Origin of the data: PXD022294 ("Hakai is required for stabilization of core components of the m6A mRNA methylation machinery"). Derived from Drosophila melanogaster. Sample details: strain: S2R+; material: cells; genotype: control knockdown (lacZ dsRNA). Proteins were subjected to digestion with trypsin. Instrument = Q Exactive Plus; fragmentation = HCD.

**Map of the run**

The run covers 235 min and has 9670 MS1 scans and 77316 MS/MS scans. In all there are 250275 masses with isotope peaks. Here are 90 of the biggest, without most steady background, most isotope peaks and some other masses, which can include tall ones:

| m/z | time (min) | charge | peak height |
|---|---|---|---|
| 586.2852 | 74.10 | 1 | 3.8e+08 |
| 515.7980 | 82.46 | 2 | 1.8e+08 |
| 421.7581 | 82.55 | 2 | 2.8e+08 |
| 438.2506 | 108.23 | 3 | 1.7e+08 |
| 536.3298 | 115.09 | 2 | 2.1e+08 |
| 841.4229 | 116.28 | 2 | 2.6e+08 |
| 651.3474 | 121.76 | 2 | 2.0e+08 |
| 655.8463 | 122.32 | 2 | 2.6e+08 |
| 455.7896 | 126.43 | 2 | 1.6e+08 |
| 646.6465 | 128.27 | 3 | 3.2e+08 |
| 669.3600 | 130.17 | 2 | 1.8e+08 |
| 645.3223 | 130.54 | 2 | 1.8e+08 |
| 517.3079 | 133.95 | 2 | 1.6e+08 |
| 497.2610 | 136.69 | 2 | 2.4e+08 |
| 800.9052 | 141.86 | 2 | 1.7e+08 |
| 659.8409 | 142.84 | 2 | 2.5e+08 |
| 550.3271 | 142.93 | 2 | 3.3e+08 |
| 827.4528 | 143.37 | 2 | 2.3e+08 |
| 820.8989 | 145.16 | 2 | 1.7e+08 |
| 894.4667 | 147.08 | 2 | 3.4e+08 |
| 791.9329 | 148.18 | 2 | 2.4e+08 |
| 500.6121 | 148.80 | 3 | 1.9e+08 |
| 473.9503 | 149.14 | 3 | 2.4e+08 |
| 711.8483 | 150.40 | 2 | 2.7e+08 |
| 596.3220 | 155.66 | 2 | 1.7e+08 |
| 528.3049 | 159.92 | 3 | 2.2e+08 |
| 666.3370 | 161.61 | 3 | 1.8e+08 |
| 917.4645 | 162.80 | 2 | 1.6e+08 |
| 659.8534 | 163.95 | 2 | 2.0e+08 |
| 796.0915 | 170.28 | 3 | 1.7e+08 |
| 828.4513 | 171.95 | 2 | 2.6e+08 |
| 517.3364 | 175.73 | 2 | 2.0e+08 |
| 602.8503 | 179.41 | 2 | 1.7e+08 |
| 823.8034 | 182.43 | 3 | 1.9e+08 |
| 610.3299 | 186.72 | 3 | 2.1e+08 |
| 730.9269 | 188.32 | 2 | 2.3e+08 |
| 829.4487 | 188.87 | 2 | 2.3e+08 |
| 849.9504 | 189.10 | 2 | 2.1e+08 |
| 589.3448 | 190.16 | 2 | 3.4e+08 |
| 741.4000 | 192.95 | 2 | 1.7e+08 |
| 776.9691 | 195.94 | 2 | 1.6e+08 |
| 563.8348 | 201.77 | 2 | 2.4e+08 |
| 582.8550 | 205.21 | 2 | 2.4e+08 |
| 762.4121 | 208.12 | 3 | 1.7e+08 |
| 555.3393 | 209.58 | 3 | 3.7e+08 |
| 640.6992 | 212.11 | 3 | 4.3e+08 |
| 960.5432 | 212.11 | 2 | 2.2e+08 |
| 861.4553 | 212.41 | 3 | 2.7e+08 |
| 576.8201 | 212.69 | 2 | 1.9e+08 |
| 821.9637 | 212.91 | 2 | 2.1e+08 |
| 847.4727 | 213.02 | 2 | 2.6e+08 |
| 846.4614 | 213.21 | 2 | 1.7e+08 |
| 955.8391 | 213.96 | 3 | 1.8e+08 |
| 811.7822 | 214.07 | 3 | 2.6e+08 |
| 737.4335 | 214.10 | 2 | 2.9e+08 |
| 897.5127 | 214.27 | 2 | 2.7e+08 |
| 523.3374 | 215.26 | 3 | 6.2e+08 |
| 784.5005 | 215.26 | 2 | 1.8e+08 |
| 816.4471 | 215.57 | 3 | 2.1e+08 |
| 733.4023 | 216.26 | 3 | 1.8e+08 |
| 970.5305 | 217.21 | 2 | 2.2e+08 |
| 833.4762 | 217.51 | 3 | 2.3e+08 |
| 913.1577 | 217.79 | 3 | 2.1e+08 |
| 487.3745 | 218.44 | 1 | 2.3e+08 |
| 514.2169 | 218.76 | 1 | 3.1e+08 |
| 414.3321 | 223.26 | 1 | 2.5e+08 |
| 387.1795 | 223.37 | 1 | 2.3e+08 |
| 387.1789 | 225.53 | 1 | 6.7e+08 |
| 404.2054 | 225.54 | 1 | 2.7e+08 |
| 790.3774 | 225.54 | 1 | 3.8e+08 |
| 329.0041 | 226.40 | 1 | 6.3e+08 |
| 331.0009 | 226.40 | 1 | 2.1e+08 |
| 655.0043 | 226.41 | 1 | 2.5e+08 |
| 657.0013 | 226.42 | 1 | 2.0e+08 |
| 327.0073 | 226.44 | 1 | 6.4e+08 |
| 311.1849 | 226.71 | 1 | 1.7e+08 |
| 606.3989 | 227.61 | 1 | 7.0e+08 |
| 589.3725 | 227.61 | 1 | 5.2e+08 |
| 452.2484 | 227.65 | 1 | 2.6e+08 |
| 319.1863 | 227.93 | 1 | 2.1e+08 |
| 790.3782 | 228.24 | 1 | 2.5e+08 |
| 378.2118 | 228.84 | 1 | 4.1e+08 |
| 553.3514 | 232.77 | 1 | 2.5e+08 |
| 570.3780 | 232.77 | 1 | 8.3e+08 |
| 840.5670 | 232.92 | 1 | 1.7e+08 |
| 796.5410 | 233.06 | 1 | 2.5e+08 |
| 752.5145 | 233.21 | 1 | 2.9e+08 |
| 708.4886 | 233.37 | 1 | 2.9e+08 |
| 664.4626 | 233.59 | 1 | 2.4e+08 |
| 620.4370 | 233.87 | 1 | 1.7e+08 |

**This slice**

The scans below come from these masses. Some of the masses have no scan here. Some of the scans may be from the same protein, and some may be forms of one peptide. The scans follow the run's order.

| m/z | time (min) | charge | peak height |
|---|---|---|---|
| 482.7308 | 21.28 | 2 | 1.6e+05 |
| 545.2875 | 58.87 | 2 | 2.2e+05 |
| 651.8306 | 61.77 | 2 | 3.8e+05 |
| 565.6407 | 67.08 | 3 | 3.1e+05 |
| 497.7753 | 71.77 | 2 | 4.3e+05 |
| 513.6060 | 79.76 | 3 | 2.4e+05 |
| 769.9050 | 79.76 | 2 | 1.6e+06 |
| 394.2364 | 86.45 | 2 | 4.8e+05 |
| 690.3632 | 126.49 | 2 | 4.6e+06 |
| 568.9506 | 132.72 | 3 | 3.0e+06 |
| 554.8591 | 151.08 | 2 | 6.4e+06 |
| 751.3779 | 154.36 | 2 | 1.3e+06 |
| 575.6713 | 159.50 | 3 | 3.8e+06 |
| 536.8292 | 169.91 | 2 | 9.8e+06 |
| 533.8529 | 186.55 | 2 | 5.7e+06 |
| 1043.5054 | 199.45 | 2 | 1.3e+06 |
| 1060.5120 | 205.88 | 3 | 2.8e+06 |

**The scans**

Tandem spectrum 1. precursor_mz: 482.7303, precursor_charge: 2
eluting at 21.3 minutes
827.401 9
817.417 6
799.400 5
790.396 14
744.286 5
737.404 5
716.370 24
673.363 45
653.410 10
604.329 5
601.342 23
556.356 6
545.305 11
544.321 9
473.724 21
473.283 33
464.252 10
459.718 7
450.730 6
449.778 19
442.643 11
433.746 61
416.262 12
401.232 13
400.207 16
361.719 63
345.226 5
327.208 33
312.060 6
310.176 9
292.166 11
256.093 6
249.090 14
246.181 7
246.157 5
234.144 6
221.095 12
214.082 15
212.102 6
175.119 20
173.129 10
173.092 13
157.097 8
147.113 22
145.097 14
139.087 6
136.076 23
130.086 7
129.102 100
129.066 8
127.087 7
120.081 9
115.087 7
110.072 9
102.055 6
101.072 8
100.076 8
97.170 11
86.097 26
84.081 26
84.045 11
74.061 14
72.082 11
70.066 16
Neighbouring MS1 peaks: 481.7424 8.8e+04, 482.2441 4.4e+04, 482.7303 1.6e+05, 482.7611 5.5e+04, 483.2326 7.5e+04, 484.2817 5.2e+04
ID: M[+15.9949]TDGAGAVAR, 99%
Matched peaks:
827.401 9 = none
817.417 6 = y9
799.400 5 = y9-H2O
790.396 14 = none
744.286 5 = none
737.404 5 = none
716.370 24 = y8
673.363 45 = none
653.410 10 = none
604.329 5 = none
601.342 23 = y7
556.356 6 = none
545.305 11 = none
544.321 9 = y6
473.724 21 = p-H2O²⁺
473.283 33 = y5
464.252 10 = none
459.718 7 = none
450.730 6 = p-CH4SO²⁺
449.778 19 = none
442.643 11 = none
433.746 61 = none
416.262 12 = y4
401.232 13 = none
400.207 16 = y9-H2O²⁺
361.719 63 = none
345.226 5 = y3
327.208 33 = none
312.060 6 = none
310.176 9 = none
292.166 11 = none
256.093 6 = none
249.090 14 = b2
246.181 7 = none
246.157 5 = y2
234.144 6 = none
221.095 12 = a2
214.082 15 = none
212.102 6 = none
175.119 20 = y1
173.129 10 = none
173.092 13 = none
157.097 8 = none
147.113 22 = none
145.097 14 = none
139.087 6 = none
136.076 23 = none
130.086 7 = none
129.102 100 = none
129.066 8 = none
127.087 7 = none
120.081 9 = none
115.087 7 = none
110.072 9 = none
102.055 6 = none
101.072 8 = none
100.076 8 = none
97.170 11 = none
86.097 26 = none
84.081 26 = none
84.045 11 = none
74.061 14 = imm(T)
72.082 11 = imm(V)
70.066 16 = none

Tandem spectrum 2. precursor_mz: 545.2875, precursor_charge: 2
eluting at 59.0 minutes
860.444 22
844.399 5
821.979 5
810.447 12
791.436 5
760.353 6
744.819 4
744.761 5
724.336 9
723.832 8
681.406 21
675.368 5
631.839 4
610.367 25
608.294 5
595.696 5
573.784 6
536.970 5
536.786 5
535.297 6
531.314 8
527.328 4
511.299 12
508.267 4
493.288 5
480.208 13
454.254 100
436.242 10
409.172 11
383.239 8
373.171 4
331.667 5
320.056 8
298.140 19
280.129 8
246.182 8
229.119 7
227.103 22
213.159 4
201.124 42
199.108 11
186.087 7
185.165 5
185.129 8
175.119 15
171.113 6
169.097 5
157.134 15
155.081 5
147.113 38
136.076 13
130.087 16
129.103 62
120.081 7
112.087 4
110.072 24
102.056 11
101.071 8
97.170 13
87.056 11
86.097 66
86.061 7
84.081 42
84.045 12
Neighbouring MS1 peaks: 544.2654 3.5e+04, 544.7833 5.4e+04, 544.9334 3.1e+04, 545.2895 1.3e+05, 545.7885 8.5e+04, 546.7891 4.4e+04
ID: [-17.0265]-QAPEAVQHVK, 99%
Matched peaks:
860.444 22 = none
844.399 5 = b8
821.979 5 = none
810.447 12 = y7
791.436 5 = none
760.353 6 = none
744.819 4 = none
744.761 5 = none
724.336 9 = none
723.832 8 = none
681.406 21 = y6
675.368 5 = none
631.839 4 = none
610.367 25 = y5
608.294 5 = none
595.696 5 = none
573.784 6 = none
536.970 5 = none
536.786 5 = none
535.297 6 = none
531.314 8 = none
527.328 4 = none
511.299 12 = y4
508.267 4 = none
493.288 5 = y4-H2O
480.208 13 = b5
454.254 100 = y8²⁺
436.242 10 = none
409.172 11 = b4
383.239 8 = y3
373.171 4 = none
331.667 5 = none
320.056 8 = none
298.140 19 = internal APE
280.129 8 = b3
246.182 8 = y2
229.119 7 = none
227.103 22 = none
213.159 4 = none
201.124 42 = none
199.108 11 = none
186.087 7 = none
185.165 5 = none
185.129 8 = none
175.119 15 = none
171.113 6 = none
169.097 5 = none
157.134 15 = none
155.081 5 = a2
147.113 38 = y1
136.076 13 = none
130.087 16 = y1-NH3
129.103 62 = y1-H2O
120.081 7 = none
112.087 4 = none
110.072 24 = imm(H)
102.056 11 = imm(E)
101.071 8 = imm(Q)
97.170 13 = none
87.056 11 = none
86.097 66 = none
86.061 7 = none
84.081 42 = imm(K-NH3)
84.045 12 = a1

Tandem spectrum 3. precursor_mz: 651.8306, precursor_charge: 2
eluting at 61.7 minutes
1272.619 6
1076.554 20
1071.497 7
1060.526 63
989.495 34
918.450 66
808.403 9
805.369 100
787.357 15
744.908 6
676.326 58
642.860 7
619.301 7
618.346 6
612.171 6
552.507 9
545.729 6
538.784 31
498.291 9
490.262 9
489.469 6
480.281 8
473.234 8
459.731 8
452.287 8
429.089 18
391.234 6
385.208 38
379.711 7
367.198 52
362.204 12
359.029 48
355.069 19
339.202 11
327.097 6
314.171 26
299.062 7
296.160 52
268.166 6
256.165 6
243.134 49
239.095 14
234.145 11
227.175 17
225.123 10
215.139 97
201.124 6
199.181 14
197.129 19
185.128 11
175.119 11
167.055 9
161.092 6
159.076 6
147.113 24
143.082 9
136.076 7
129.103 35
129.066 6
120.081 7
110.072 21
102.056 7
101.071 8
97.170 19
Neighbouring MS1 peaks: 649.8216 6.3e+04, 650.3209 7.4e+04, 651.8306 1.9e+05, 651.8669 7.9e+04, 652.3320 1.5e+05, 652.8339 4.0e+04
ID: EIAAIEGEQQSK, 99%
Matched peaks:
1272.619 6 = none
1076.554 20 = none
1071.497 7 = none
1060.526 63 = y10
989.495 34 = y9
918.450 66 = y8
808.403 9 = none
805.369 100 = y7
787.357 15 = y7-H2O
744.908 6 = none
676.326 58 = y6
642.860 7 = none
619.301 7 = y5
618.346 6 = none
612.171 6 = none
552.507 9 = none
545.729 6 = none
538.784 31 = none
498.291 9 = b5
490.262 9 = y4
489.469 6 = none
480.281 8 = b5-H2O
473.234 8 = y4-NH3
459.731 8 = y8²⁺
452.287 8 = none
429.089 18 = none
391.234 6 = none
385.208 38 = b4
379.711 7 = none
367.198 52 = b4-H2O
362.204 12 = y3
359.029 48 = none
355.069 19 = none
339.202 11 = none
327.097 6 = none
314.171 26 = b3
299.062 7 = none
296.160 52 = b3-H2O
268.166 6 = none
256.165 6 = internal IAA
243.134 49 = b2
239.095 14 = none
234.145 11 = y2
227.175 17 = none
225.123 10 = b2-H2O
215.139 97 = a2
201.124 6 = none
199.181 14 = none
197.129 19 = none
185.128 11 = internal IA
175.119 11 = none
167.055 9 = none
161.092 6 = none
159.076 6 = none
147.113 24 = y1
143.082 9 = internal AA
136.076 7 = none
129.103 35 = y1-H2O
129.066 6 = none
120.081 7 = none
110.072 21 = none
102.056 7 = a1
101.071 8 = imm(Q)
97.170 19 = none

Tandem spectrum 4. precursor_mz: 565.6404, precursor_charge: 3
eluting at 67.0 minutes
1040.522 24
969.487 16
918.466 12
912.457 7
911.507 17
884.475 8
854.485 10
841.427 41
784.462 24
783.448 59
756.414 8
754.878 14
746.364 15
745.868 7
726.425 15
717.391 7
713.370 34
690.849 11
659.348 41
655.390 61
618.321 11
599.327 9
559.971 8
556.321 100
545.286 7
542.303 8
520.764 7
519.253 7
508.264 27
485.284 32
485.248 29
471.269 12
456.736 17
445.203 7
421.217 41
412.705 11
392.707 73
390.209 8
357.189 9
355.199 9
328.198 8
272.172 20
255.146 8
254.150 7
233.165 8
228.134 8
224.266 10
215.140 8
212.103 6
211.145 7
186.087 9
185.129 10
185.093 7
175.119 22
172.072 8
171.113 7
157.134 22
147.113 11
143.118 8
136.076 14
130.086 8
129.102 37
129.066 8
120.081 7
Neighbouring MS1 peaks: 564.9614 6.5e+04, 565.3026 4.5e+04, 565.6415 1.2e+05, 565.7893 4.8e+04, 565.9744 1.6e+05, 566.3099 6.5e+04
ID: RSQVAGNAGAGAVANVPR, 99%
Matched peaks:
1040.522 24 = b12
969.487 16 = b11
918.466 12 = none
912.457 7 = b10
911.507 17 = y10
884.475 8 = a10
854.485 10 = y9
841.427 41 = b9
784.462 24 = none
783.448 59 = y8
756.414 8 = none
754.878 14 = none
746.364 15 = none
745.868 7 = none
726.425 15 = y7
717.391 7 = none
713.370 34 = b7
690.849 11 = none
659.348 41 = none
655.390 61 = y6
618.321 11 = none
599.327 9 = b6
559.971 8 = p-NH3³⁺
556.321 100 = y5
545.286 7 = none
542.303 8 = b5
520.764 7 = b12²⁺
519.253 7 = none
508.264 27 = none
485.284 32 = y4
485.248 29 = b11²⁺
471.269 12 = b4
456.736 17 = b10²⁺
445.203 7 = none
421.217 41 = b9²⁺
412.705 11 = b9-NH3²⁺
392.707 73 = b8²⁺
390.209 8 = none
357.189 9 = b7²⁺
355.199 9 = none
328.198 8 = y6²⁺
272.172 20 = y2
255.146 8 = y2-NH3
254.150 7 = none
233.165 8 = none
228.134 8 = internal QV
224.266 10 = none
215.140 8 = none
212.103 6 = none
211.145 7 = none
186.087 9 = internal NA
185.129 10 = none
185.093 7 = none
175.119 22 = y1
172.072 8 = internal GN
171.113 7 = internal VA
157.134 22 = none
147.113 11 = none
143.118 8 = internal VA-CO
136.076 14 = none
130.086 8 = none
129.102 37 = none
129.066 8 = internal AG
120.081 7 = none

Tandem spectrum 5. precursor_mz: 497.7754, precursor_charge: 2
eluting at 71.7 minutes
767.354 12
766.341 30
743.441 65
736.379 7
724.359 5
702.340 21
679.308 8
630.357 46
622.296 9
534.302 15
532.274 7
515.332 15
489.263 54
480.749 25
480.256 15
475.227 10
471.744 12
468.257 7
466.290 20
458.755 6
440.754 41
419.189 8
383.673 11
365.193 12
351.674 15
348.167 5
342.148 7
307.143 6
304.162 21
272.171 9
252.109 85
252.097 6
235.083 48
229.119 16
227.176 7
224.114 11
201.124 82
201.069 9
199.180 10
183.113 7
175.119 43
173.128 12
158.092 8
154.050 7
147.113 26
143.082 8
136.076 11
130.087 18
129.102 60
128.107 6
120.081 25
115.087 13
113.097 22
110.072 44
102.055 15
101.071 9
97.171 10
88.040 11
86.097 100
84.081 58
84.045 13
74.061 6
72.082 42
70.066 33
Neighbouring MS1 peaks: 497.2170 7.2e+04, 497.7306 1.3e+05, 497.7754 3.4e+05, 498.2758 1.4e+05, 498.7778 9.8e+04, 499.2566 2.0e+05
ID: NHIDNLLR, 99%
Matched peaks:
767.354 12 = none
766.341 30 = none
743.441 65 = y6
736.379 7 = none
724.359 5 = none
702.340 21 = none
679.308 8 = none
630.357 46 = y5
622.296 9 = none
534.302 15 = none
532.274 7 = none
515.332 15 = y4
489.263 54 = p-NH3²⁺
480.749 25 = none
480.256 15 = none
475.227 10 = none
471.744 12 = none
468.257 7 = none
466.290 20 = none
458.755 6 = none
440.754 41 = y7²⁺
419.189 8 = none
383.673 11 = none
365.193 12 = b3
351.674 15 = none
348.167 5 = b3-NH3
342.148 7 = none
307.143 6 = none
304.162 21 = none
272.171 9 = none
252.109 85 = b2
252.097 6 = none
235.083 48 = b2-NH3
229.119 16 = internal ID
227.176 7 = internal LL
224.114 11 = a2
201.124 82 = internal ID-CO
201.069 9 = none
199.180 10 = internal LL-CO
183.113 7 = none
175.119 43 = y1
173.128 12 = none
158.092 8 = y1-NH3
154.050 7 = none
147.113 26 = none
143.082 8 = none
136.076 11 = none
130.087 18 = none
129.102 60 = none
128.107 6 = none
120.081 25 = none
115.087 13 = none
113.097 22 = none
110.072 44 = imm(H)
102.055 15 = none
101.071 9 = none
97.171 10 = none
88.040 11 = imm(D)
86.097 100 = imm(L/I)
84.081 58 = none
84.045 13 = none
74.061 6 = none
72.082 42 = none
70.066 33 = none

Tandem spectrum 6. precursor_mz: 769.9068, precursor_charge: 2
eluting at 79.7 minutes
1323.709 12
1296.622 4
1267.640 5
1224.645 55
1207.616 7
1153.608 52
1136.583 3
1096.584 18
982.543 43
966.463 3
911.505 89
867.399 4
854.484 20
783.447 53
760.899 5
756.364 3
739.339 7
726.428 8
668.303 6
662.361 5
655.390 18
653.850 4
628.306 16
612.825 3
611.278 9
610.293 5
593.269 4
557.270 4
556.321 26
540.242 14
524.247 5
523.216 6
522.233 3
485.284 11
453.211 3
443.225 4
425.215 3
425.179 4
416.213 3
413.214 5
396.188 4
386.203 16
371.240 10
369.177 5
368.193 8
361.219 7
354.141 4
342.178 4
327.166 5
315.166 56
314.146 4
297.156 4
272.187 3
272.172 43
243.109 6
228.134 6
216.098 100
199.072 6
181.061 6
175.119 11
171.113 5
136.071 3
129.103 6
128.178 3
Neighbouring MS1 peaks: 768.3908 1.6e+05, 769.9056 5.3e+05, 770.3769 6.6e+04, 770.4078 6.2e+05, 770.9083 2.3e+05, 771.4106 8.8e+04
Relative to scan 4, this peptide measures about 156.10 Da lighter. Shared peaks include that scan's y2, y4, y5, y6, y7, y8, y9 and y10. Moved by the same mass: that scan's b4 to 315.17 (b3 here), b5 to 386.20 (b4 here), b6 to 443.23 (b5 here), b7 to 557.27 (b6 here), b10 to 756.36 (b9 here).
ID: SQVAGNAGAGAVANVPR, 99%
Matched peaks:
1323.709 12 = y15
1296.622 4 = none
1267.640 5 = b15
1224.645 55 = y14
1207.616 7 = y14-NH3
1153.608 52 = y13
1136.583 3 = y13-NH3
1096.584 18 = y12
982.543 43 = y11
966.463 3 = b12-NH3
911.505 89 = y10
867.399 4 = b11-NH3
854.484 20 = y9
783.447 53 = y8
760.899 5 = p-H2O²⁺
756.364 3 = b9
739.339 7 = b9-NH3
726.428 8 = y7
668.303 6 = b8-NH3
662.361 5 = y15²⁺
655.390 18 = y6
653.850 4 = y15-NH3²⁺
628.306 16 = b7
612.825 3 = y14²⁺
611.278 9 = b7-NH3
610.293 5 = b7-H2O
593.269 4 = none
557.270 4 = b6
556.321 26 = y5
540.242 14 = b6-NH3
524.247 5 = none
523.216 6 = none
522.233 3 = none
485.284 11 = y4
453.211 3 = none
443.225 4 = b5
425.215 3 = b5-H2O
425.179 4 = none
416.213 3 = none
413.214 5 = none
396.188 4 = none
386.203 16 = b4
371.240 10 = y3
369.177 5 = b4-NH3
368.193 8 = b4-H2O
361.219 7 = none
354.141 4 = none
342.178 4 = internal VAGN
327.166 5 = none
315.166 56 = b3
314.146 4 = internal AGNA
297.156 4 = b3-H2O
272.187 3 = none
272.172 43 = y2
243.109 6 = internal AGN
228.134 6 = internal QV
216.098 100 = b2
199.072 6 = b2-NH3
181.061 6 = none
175.119 11 = y1
171.113 5 = internal VA
136.071 3 = none
129.103 6 = none
128.178 3 = none

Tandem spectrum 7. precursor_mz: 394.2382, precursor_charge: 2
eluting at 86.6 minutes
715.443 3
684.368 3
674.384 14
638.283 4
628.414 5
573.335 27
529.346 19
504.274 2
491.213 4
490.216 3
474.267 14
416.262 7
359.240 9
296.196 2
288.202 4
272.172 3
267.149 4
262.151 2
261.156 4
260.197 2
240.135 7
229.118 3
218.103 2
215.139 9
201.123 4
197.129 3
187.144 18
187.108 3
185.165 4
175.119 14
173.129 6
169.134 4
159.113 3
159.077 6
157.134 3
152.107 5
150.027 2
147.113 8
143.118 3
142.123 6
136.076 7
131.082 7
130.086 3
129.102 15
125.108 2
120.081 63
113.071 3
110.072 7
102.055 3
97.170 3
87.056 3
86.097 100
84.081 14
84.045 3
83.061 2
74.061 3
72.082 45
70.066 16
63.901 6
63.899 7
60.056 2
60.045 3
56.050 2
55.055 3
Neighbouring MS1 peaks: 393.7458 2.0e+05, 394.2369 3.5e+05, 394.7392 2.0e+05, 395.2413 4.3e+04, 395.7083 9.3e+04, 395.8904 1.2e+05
ID: LTVDALR, 99%
Matched peaks:
715.443 3 = none
684.368 3 = none
674.384 14 = y6
638.283 4 = none
628.414 5 = none
573.335 27 = y5
529.346 19 = none
504.274 2 = none
491.213 4 = none
490.216 3 = none
474.267 14 = y4
416.262 7 = none
359.240 9 = y3
296.196 2 = b3-H2O
288.202 4 = y2
272.172 3 = none
267.149 4 = none
262.151 2 = none
261.156 4 = none
260.197 2 = none
240.135 7 = none
229.118 3 = none
218.103 2 = none
215.139 9 = b2
201.123 4 = internal TV
197.129 3 = b2-H2O
187.144 18 = a2
187.108 3 = none
185.165 4 = none
175.119 14 = y1
173.129 6 = internal TV-CO
169.134 4 = none
159.113 3 = none
159.077 6 = none
157.134 3 = none
152.107 5 = none
150.027 2 = none
147.113 8 = none
143.118 3 = none
142.123 6 = none
136.076 7 = none
131.082 7 = none
130.086 3 = none
129.102 15 = none
125.108 2 = none
120.081 63 = none
113.071 3 = none
110.072 7 = none
102.055 3 = none
97.170 3 = none
87.056 3 = none
86.097 100 = imm(L/I)
84.081 14 = none
84.045 3 = none
83.061 2 = none
74.061 3 = imm(T)
72.082 45 = imm(V)
70.066 16 = none
63.901 6 = none
63.899 7 = none
60.056 2 = none
60.045 3 = none
56.050 2 = none
55.055 3 = none

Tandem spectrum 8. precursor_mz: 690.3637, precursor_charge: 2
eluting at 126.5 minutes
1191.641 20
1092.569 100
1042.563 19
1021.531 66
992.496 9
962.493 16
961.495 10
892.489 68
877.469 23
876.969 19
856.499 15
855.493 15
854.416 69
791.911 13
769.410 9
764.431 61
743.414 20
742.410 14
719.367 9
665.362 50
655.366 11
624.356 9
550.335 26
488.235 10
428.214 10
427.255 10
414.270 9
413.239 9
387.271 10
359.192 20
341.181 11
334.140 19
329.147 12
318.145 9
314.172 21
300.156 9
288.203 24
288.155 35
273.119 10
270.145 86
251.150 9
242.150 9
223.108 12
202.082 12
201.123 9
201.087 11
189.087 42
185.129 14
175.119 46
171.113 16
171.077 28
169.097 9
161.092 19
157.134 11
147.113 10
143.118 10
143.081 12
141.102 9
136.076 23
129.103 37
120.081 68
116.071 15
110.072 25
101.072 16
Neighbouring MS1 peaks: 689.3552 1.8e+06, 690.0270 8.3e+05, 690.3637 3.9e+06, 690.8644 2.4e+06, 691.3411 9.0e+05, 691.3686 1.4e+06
ID: STVAEQVDYVIR, 99%
Matched peaks:
1191.641 20 = y10
1092.569 100 = y9
1042.563 19 = none
1021.531 66 = y8
992.496 9 = none
962.493 16 = none
961.495 10 = none
892.489 68 = y7
877.469 23 = none
876.969 19 = none
856.499 15 = none
855.493 15 = none
854.416 69 = none
791.911 13 = none
769.410 9 = none
764.431 61 = y6
743.414 20 = none
742.410 14 = none
719.367 9 = none
665.362 50 = y5
655.366 11 = none
624.356 9 = none
550.335 26 = y4
488.235 10 = b5
428.214 10 = internal VAEQ
427.255 10 = none
414.270 9 = none
413.239 9 = none
387.271 10 = y3
359.192 20 = b4
341.181 11 = b4-H2O
334.140 19 = none
329.147 12 = internal AEQ
318.145 9 = none
314.172 21 = none
300.156 9 = internal VAE
288.203 24 = y2
288.155 35 = b3
273.119 10 = none
270.145 86 = b3-H2O
251.150 9 = none
242.150 9 = none
223.108 12 = none
202.082 12 = none
201.123 9 = internal TV
201.087 11 = internal AE
189.087 42 = b2
185.129 14 = none
175.119 46 = y1
171.113 16 = internal VA
171.077 28 = b2-H2O
169.097 9 = none
161.092 19 = a2
157.134 11 = none
147.113 10 = none
143.118 10 = internal VA-CO
143.081 12 = none
141.102 9 = none
136.076 23 = imm(Y)
129.103 37 = none
120.081 68 = none
116.071 15 = none
110.072 25 = none
101.072 16 = imm(Q)

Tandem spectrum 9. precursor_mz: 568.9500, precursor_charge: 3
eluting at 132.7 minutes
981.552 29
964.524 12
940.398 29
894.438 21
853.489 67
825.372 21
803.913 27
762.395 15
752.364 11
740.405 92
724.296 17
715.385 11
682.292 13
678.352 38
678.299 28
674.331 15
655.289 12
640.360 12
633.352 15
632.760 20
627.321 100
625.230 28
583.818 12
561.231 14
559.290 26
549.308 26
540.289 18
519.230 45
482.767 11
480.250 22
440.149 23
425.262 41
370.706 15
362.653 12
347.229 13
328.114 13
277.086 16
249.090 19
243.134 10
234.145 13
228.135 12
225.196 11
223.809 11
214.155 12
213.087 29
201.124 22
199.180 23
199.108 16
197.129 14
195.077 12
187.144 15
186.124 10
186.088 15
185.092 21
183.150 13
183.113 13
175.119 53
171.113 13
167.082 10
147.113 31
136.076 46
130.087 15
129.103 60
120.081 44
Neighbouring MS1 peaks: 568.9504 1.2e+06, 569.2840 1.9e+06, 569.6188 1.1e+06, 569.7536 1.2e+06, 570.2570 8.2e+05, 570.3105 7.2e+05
ID: M[+15.9949]EYANVQLLSDHLR, 99%
Matched peaks:
981.552 29 = y8
964.524 12 = y8-NH3
940.398 29 = none
894.438 21 = none
853.489 67 = y7
825.372 21 = none
803.913 27 = none
762.395 15 = none
752.364 11 = none
740.405 92 = y6
724.296 17 = b6
715.385 11 = none
682.292 13 = none
678.352 38 = none
678.299 28 = none
674.331 15 = none
655.289 12 = none
640.360 12 = none
633.352 15 = y11²⁺
632.760 20 = none
627.321 100 = y5
625.230 28 = b5
583.818 12 = none
561.231 14 = b5-CH4SO
559.290 26 = none
549.308 26 = none
540.289 18 = y4
519.230 45 = none
482.767 11 = y8-NH3²⁺
480.250 22 = none
440.149 23 = b3
425.262 41 = y3
370.706 15 = y6²⁺
362.653 12 = none
347.229 13 = none
328.114 13 = none
277.086 16 = b2
249.090 19 = a2
243.134 10 = none
234.145 13 = none
228.135 12 = none
225.196 11 = none
223.809 11 = none
214.155 12 = none
213.087 29 = b2-CH4SO
201.124 22 = none
199.180 23 = none
199.108 16 = none
197.129 14 = none
195.077 12 = none
187.144 15 = none
186.124 10 = none
186.088 15 = none
185.092 21 = none
183.150 13 = none
183.113 13 = none
175.119 53 = y1
171.113 13 = none
167.082 10 = none
147.113 31 = none
136.076 46 = imm(Y)
130.087 15 = none
129.103 60 = none
120.081 44 = none

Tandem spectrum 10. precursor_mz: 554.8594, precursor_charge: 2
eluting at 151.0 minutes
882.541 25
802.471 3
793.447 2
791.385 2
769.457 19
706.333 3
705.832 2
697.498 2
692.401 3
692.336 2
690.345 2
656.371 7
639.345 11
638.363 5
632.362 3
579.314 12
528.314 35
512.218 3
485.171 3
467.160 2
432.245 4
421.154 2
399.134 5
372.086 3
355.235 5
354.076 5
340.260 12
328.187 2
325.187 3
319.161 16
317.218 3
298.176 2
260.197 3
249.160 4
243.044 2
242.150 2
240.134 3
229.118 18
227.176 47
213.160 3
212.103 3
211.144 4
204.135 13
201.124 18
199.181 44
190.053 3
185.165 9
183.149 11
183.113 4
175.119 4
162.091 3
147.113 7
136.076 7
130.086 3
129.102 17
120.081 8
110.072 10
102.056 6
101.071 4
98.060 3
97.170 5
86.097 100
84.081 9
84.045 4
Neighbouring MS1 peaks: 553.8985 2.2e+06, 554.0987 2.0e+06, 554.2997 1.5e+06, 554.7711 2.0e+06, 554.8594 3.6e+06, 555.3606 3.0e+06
ID: LLLLQPNLGK, 98%
Matched peaks:
882.541 25 = y8
802.471 3 = none
793.447 2 = none
791.385 2 = none
769.457 19 = y7
706.333 3 = none
705.832 2 = none
697.498 2 = none
692.401 3 = none
692.336 2 = none
690.345 2 = none
656.371 7 = y6
639.345 11 = y6-NH3
638.363 5 = none
632.362 3 = none
579.314 12 = none
528.314 35 = y5
512.218 3 = none
485.171 3 = none
467.160 2 = none
432.245 4 = none
421.154 2 = none
399.134 5 = none
372.086 3 = none
355.235 5 = internal LLQ
354.076 5 = none
340.260 12 = b3
328.187 2 = none
325.187 3 = internal PNL
319.161 16 = none
317.218 3 = y3
298.176 2 = none
260.197 3 = none
249.160 4 = none
243.044 2 = none
242.150 2 = internal LQ
240.134 3 = none
229.118 18 = none
227.176 47 = b2
213.160 3 = none
212.103 3 = internal PN
211.144 4 = none
204.135 13 = y2
201.124 18 = none
199.181 44 = a2
190.053 3 = none
185.165 9 = none
183.149 11 = none
183.113 4 = none
175.119 4 = none
162.091 3 = none
147.113 7 = y1
136.076 7 = none
130.086 3 = y1-NH3
129.102 17 = y1-H2O
120.081 8 = none
110.072 10 = none
102.056 6 = none
101.071 4 = imm(Q)
98.060 3 = none
97.170 5 = none
86.097 100 = imm(L/I)
84.081 9 = imm(K-NH3)
84.045 4 = imm(Q-NH3)

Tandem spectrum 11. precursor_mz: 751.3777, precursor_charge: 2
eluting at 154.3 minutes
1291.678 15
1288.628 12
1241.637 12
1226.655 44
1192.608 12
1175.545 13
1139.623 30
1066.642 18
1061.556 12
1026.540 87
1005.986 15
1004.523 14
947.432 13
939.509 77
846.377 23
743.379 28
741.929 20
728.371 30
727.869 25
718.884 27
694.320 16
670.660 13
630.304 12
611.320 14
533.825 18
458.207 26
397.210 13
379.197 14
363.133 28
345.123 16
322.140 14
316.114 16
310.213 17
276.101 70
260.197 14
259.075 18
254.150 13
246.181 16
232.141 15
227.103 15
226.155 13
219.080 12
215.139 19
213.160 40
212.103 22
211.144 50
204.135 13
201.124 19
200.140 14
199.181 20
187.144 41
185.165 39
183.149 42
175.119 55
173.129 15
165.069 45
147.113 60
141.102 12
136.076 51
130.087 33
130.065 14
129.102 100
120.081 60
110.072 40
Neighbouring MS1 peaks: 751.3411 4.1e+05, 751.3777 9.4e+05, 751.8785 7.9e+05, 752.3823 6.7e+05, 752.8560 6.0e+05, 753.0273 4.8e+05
ID: M[+15.9949]QSISPVLC[+125.0477]GIGR, 99%
Matched peaks:
1291.678 15 = none
1288.628 12 = none
1241.637 12 = none
1226.655 44 = y11
1192.608 12 = none
1175.545 13 = none
1139.623 30 = y10
1066.642 18 = none
1061.556 12 = none
1026.540 87 = y9
1005.986 15 = none
1004.523 14 = none
947.432 13 = none
939.509 77 = y8
846.377 23 = none
743.379 28 = none
741.929 20 = none
728.371 30 = none
727.869 25 = none
718.884 27 = none
694.320 16 = none
670.660 13 = none
630.304 12 = y5
611.320 14 = none
533.825 18 = none
458.207 26 = b4-H2O
397.210 13 = none
379.197 14 = none
363.133 28 = b3
345.123 16 = b3-H2O
322.140 14 = none
316.114 16 = none
310.213 17 = internal PVL
276.101 70 = b2
260.197 14 = none
259.075 18 = b2-NH3
254.150 13 = none
246.181 16 = none
232.141 15 = y2
227.103 15 = none
226.155 13 = none
219.080 12 = none
215.139 19 = none
213.160 40 = none
212.103 22 = b2-CH4SO
211.144 50 = none
204.135 13 = none
201.124 19 = none
200.140 14 = none
199.181 20 = none
187.144 41 = none
185.165 39 = none
183.149 42 = none
175.119 55 = y1
173.129 15 = none
165.069 45 = none
147.113 60 = none
141.102 12 = none
136.076 51 = none
130.087 33 = none
130.065 14 = none
129.102 100 = none
120.081 60 = none
110.072 40 = none

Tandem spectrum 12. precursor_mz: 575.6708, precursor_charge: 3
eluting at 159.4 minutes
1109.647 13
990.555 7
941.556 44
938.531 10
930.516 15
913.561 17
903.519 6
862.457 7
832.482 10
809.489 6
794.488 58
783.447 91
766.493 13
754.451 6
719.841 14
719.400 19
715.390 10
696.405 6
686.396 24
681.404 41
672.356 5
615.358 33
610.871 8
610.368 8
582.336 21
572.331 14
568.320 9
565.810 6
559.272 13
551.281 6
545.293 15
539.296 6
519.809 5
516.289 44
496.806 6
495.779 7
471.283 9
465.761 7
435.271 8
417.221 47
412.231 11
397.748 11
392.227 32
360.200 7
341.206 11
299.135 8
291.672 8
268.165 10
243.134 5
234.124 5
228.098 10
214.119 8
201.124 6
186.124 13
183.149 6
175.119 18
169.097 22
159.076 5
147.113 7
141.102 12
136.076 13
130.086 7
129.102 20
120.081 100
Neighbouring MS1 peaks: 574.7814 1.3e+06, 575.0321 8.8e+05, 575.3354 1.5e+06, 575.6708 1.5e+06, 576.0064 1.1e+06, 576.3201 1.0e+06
ID: SRPQLVIFPAVVGANR with an M+1 precursor, 99%
Matched peaks:
1109.647 13 = b10
990.555 7 = none
941.556 44 = b8
938.531 10 = none
930.516 15 = y9
913.561 17 = a8
903.519 6 = none
862.457 7 = none
832.482 10 = none
809.489 6 = none
794.488 58 = b7
783.447 91 = y8
766.493 13 = a7
754.451 6 = none
719.841 14 = none
719.400 19 = none
715.390 10 = none
696.405 6 = none
686.396 24 = y7
681.404 41 = b6
672.356 5 = none
615.358 33 = y6
610.871 8 = none
610.368 8 = none
582.336 21 = b5
572.331 14 = none
568.320 9 = none
565.810 6 = none
559.272 13 = none
551.281 6 = none
545.293 15 = none
539.296 6 = none
519.809 5 = b9²⁺
516.289 44 = y5
496.806 6 = none
495.779 7 = none
471.283 9 = b8²⁺
465.761 7 = y9²⁺
435.271 8 = none
417.221 47 = y4
412.231 11 = none
397.748 11 = b7²⁺
392.227 32 = y8²⁺
360.200 7 = y3
341.206 11 = b6²⁺
299.135 8 = none
291.672 8 = b5²⁺
268.165 10 = internal PAV
243.134 5 = none
234.124 5 = none
228.098 10 = none
214.119 8 = none
201.124 6 = none
186.124 13 = none
183.149 6 = none
175.119 18 = y1
169.097 22 = internal PA
159.076 5 = none
147.113 7 = none
141.102 12 = internal PA-CO
136.076 13 = none
130.086 7 = none
129.102 20 = none
120.081 100 = imm(F)

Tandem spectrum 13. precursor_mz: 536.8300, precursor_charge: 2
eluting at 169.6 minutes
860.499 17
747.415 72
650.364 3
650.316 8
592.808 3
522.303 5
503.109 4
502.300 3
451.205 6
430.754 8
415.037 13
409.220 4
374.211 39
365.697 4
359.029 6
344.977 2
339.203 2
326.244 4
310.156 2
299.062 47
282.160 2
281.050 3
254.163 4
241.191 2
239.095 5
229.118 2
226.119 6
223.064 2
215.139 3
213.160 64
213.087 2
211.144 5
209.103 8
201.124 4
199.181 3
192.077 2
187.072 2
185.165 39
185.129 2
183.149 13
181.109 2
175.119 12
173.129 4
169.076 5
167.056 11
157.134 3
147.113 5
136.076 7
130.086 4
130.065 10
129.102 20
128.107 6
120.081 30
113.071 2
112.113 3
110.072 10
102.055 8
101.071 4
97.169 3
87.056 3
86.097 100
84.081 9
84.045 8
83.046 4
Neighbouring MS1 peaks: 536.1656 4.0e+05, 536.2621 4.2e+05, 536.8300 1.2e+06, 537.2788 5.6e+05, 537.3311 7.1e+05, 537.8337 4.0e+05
ID: VIIPQLFSR, 99%
Matched peaks:
860.499 17 = y7
747.415 72 = y6
650.364 3 = y5
650.316 8 = none
592.808 3 = none
522.303 5 = y4
503.109 4 = none
502.300 3 = none
451.205 6 = none
430.754 8 = y7²⁺
415.037 13 = none
409.220 4 = y3
374.211 39 = y6²⁺
365.697 4 = y6-NH3²⁺
359.029 6 = none
344.977 2 = none
339.203 2 = internal IPQ
326.244 4 = b3
310.156 2 = none
299.062 47 = none
282.160 2 = none
281.050 3 = none
254.163 4 = none
241.191 2 = none
239.095 5 = none
229.118 2 = none
226.119 6 = internal PQ
223.064 2 = none
215.139 3 = none
213.160 64 = b2
213.087 2 = none
211.144 5 = internal IP
209.103 8 = none
201.124 4 = none
199.181 3 = none
192.077 2 = none
187.072 2 = none
185.165 39 = a2
185.129 2 = none
183.149 13 = internal IP-CO
181.109 2 = none
175.119 12 = y1
173.129 4 = none
169.076 5 = none
167.056 11 = none
157.134 3 = none
147.113 5 = none
136.076 7 = none
130.086 4 = none
130.065 10 = none
129.102 20 = none
128.107 6 = none
120.081 30 = imm(F)
113.071 2 = none
112.113 3 = none
110.072 10 = none
102.055 8 = none
101.071 4 = imm(Q)
97.169 3 = none
87.056 3 = none
86.097 100 = imm(L/I)
84.081 9 = none
84.045 8 = imm(Q-NH3)
83.046 4 = none

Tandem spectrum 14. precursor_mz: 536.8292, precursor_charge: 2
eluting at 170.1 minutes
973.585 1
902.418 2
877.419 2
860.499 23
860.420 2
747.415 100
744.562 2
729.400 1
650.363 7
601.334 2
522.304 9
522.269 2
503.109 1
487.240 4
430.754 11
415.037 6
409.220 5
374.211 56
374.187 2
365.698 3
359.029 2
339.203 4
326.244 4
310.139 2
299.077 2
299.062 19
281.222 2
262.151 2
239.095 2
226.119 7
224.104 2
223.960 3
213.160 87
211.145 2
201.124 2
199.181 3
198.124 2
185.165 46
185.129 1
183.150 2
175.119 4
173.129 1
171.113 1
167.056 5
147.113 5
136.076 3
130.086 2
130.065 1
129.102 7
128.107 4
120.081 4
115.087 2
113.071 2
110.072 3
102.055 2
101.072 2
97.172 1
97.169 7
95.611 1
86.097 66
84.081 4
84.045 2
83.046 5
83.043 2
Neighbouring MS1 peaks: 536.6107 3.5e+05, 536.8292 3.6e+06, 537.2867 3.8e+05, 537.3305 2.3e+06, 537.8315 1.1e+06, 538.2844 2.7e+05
Same precursor as scan 13 and at about the same time. Recurring here: scan 13's y1, y3, y4, y5, y6, y6²⁺, y7 and y7²⁺.
ID: VIIPQLFSR, 99%
Matched peaks:
973.585 1 = y8
902.418 2 = none
877.419 2 = none
860.499 23 = y7
860.420 2 = none
747.415 100 = y6
744.562 2 = none
729.400 1 = y6-H2O
650.363 7 = y5
601.334 2 = none
522.304 9 = y4
522.269 2 = none
503.109 1 = none
487.240 4 = none
430.754 11 = y7²⁺
415.037 6 = none
409.220 5 = y3
374.211 56 = y6²⁺
374.187 2 = none
365.698 3 = y6-NH3²⁺
359.029 2 = none
339.203 4 = internal IPQ
326.244 4 = b3
310.139 2 = none
299.077 2 = none
299.062 19 = none
281.222 2 = none
262.151 2 = y2
239.095 2 = none
226.119 7 = internal PQ
224.104 2 = none
223.960 3 = none
213.160 87 = b2
211.145 2 = internal IP
201.124 2 = none
199.181 3 = none
198.124 2 = internal PQ-CO
185.165 46 = a2
185.129 1 = none
183.150 2 = internal IP-CO
175.119 4 = y1
173.129 1 = none
171.113 1 = none
167.056 5 = none
147.113 5 = none
136.076 3 = none
130.086 2 = none
130.065 1 = none
129.102 7 = none
128.107 4 = none
120.081 4 = imm(F)
115.087 2 = none
113.071 2 = none
110.072 3 = none
102.055 2 = none
101.072 2 = imm(Q)
97.172 1 = none
97.169 7 = none
95.611 1 = none
86.097 66 = imm(L/I)
84.081 4 = none
84.045 2 = imm(Q-NH3)
83.046 5 = none
83.043 2 = none

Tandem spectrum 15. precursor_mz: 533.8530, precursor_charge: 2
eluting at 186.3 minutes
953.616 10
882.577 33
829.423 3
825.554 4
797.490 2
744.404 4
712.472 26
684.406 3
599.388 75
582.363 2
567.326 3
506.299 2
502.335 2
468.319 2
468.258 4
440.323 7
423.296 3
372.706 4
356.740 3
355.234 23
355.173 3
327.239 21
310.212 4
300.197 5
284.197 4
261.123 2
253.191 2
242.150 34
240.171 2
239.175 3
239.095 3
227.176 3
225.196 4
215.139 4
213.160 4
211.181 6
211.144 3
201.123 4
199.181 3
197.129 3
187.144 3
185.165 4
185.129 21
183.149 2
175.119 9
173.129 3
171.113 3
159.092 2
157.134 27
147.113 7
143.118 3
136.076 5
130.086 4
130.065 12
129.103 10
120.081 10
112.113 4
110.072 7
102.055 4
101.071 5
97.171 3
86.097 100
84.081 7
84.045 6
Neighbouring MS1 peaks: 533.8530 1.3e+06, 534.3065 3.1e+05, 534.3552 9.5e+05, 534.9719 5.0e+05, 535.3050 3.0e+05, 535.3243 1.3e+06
ID: LAGLLPILTR, 99%
Matched peaks:
953.616 10 = y9
882.577 33 = y8
829.423 3 = none
825.554 4 = y7
797.490 2 = none
744.404 4 = none
712.472 26 = y6
684.406 3 = none
599.388 75 = y5
582.363 2 = y5-NH3
567.326 3 = none
506.299 2 = none
502.335 2 = y4
468.319 2 = b5
468.258 4 = none
440.323 7 = a5
423.296 3 = none
372.706 4 = none
356.740 3 = y6²⁺
355.234 23 = b4
355.173 3 = none
327.239 21 = a4
310.212 4 = none
300.197 5 = y5²⁺
284.197 4 = internal GLL
261.123 2 = none
253.191 2 = none
242.150 34 = b3
240.171 2 = none
239.175 3 = none
239.095 3 = none
227.176 3 = internal LL
225.196 4 = none
215.139 4 = internal LT
213.160 4 = none
211.181 6 = none
211.144 3 = internal LP
201.123 4 = none
199.181 3 = internal LL-CO
197.129 3 = internal LT-H2O
187.144 3 = internal LT-CO
185.165 4 = none
185.129 21 = b2
183.149 2 = internal LP-CO
175.119 9 = y1
173.129 3 = none
171.113 3 = internal GL
159.092 2 = none
157.134 27 = a2
147.113 7 = none
143.118 3 = internal GL-CO
136.076 5 = none
130.086 4 = none
130.065 12 = none
129.103 10 = none
120.081 10 = none
112.113 4 = none
110.072 7 = none
102.055 4 = none
101.071 5 = none
97.171 3 = none
86.097 100 = imm(L/I)
84.081 7 = none
84.045 6 = none

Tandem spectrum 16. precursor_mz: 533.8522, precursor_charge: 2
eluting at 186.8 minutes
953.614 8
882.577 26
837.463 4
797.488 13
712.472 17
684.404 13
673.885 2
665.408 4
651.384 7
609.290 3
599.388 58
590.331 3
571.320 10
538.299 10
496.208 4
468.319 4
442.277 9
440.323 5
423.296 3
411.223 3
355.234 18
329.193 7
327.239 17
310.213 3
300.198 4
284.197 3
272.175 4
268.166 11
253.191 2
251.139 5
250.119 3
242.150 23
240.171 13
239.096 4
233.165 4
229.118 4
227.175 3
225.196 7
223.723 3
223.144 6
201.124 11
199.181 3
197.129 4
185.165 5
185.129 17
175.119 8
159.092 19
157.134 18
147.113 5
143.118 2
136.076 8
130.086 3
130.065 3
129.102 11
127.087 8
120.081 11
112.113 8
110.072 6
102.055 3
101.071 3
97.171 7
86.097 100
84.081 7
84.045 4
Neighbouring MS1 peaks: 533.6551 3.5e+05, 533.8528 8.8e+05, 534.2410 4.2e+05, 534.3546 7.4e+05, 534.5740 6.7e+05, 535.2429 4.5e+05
The same precursor as scan 15 and at about the same time. The peaks in common include that scan's b4, b5, y1, y5, y5²⁺, y6, y8 and y9.
ID: LAGLLPILTR, 99%
Matched peaks:
953.614 8 = y9
882.577 26 = y8
837.463 4 = none
797.488 13 = none
712.472 17 = y6
684.404 13 = none
673.885 2 = none
665.408 4 = none
651.384 7 = none
609.290 3 = none
599.388 58 = y5
590.331 3 = none
571.320 10 = none
538.299 10 = none
496.208 4 = none
468.319 4 = b5
442.277 9 = none
440.323 5 = a5
423.296 3 = none
411.223 3 = none
355.234 18 = b4
329.193 7 = none
327.239 17 = a4
310.213 3 = none
300.198 4 = y5²⁺
284.197 3 = internal GLL
272.175 4 = none
268.166 11 = none
253.191 2 = none
251.139 5 = none
250.119 3 = none
242.150 23 = b3
240.171 13 = none
239.096 4 = none
233.165 4 = none
229.118 4 = none
227.175 3 = internal LL
225.196 7 = none
223.723 3 = none
223.144 6 = none
201.124 11 = none
199.181 3 = internal LL-CO
197.129 4 = none
185.165 5 = none
185.129 17 = b2
175.119 8 = y1
159.092 19 = none
157.134 18 = a2
147.113 5 = none
143.118 2 = none
136.076 8 = none
130.086 3 = none
130.065 3 = none
129.102 11 = none
127.087 8 = none
120.081 11 = none
112.113 8 = none
110.072 6 = none
102.055 3 = none
101.071 3 = none
97.171 7 = none
86.097 100 = imm(L/I)
84.081 7 = none
84.045 4 = none

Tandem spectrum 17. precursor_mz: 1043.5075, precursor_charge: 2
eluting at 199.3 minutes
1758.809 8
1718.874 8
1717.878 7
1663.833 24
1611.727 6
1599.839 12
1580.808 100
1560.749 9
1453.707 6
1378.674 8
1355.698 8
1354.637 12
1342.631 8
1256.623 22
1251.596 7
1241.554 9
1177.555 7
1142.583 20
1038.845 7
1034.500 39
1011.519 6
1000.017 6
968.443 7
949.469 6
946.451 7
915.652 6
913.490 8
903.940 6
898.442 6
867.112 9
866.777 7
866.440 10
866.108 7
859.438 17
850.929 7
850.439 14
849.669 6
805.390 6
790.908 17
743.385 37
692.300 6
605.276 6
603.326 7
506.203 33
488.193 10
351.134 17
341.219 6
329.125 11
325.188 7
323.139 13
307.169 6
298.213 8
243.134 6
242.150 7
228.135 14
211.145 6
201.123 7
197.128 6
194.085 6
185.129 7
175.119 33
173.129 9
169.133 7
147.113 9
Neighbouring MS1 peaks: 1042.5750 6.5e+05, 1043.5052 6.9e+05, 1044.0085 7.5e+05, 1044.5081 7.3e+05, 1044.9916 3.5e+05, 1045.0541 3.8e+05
ID: none found

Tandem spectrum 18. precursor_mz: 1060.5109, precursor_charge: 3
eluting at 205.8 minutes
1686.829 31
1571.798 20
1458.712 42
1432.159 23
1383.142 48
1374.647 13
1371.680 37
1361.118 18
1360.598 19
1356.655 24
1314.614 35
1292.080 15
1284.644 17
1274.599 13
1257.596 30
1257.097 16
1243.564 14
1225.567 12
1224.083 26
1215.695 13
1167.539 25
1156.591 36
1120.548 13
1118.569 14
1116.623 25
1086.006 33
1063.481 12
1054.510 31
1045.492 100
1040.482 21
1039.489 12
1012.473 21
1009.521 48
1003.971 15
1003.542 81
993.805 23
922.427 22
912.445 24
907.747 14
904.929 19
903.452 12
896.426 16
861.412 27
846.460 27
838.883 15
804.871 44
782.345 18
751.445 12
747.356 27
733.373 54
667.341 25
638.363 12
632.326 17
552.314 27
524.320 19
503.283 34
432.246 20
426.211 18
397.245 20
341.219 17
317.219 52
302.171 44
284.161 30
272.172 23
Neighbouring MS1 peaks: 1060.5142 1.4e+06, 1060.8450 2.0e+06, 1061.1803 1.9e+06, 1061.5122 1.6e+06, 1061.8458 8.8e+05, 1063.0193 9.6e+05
ID: unknown

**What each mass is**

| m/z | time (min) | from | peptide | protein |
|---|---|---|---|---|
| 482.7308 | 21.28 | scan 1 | M[+15.9949]TDGAGAVAR | nonC |
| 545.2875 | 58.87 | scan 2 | [-17.0265]-QAPEAVQHVK | nonC |
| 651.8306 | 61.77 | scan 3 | EIAAIEGEQQSK | nonC |
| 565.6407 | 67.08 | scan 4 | RSQVAGNAGAGAVANVPR | nonC |
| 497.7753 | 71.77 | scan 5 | NHIDNLLR | nonC |
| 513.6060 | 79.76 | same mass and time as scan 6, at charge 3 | SQVAGNAGAGAVANVPR | nonC |
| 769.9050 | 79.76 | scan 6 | SQVAGNAGAGAVANVPR | nonC |
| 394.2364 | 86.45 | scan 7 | LTVDALR | nonC |
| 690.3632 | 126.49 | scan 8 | STVAEQVDYVIR | nonC |
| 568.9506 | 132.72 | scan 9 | M[+15.9949]EYANVQLLSDHLR | nonC |
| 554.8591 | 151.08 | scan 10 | LLLLQPNLGK | nonC |
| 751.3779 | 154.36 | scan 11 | M[+15.9949]QSISPVLC[+125.0477]GIGR | nonC |
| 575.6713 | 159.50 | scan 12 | SRPQLVIFPAVVGANR with an M+1 precursor | nonC |
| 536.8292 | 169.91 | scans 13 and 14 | VIIPQLFSR | nonC |
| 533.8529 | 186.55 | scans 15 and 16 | LAGLLPILTR | nonC |
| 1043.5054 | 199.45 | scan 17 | unknown | - |
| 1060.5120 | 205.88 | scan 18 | unknown | - |

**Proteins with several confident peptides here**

- Scans 1, 2, 3, 4, 5, 6, 7, 8, 9, 10, 11, 12, 13, 14, 15 and 16: 14 peptides of Serine/threonine-protein kinase Smg1 (nonC, Q70PP2). These scans cover residues 1647-1655, 1677-1692, 1724-1733, 1824-1830, 1862-1874, 1999-2016, 2626-2635, 2765-2774, 2903-2910, 2929-2938, 3013-3024, 3062-3075 and 3188-3199 of its 3218 residues.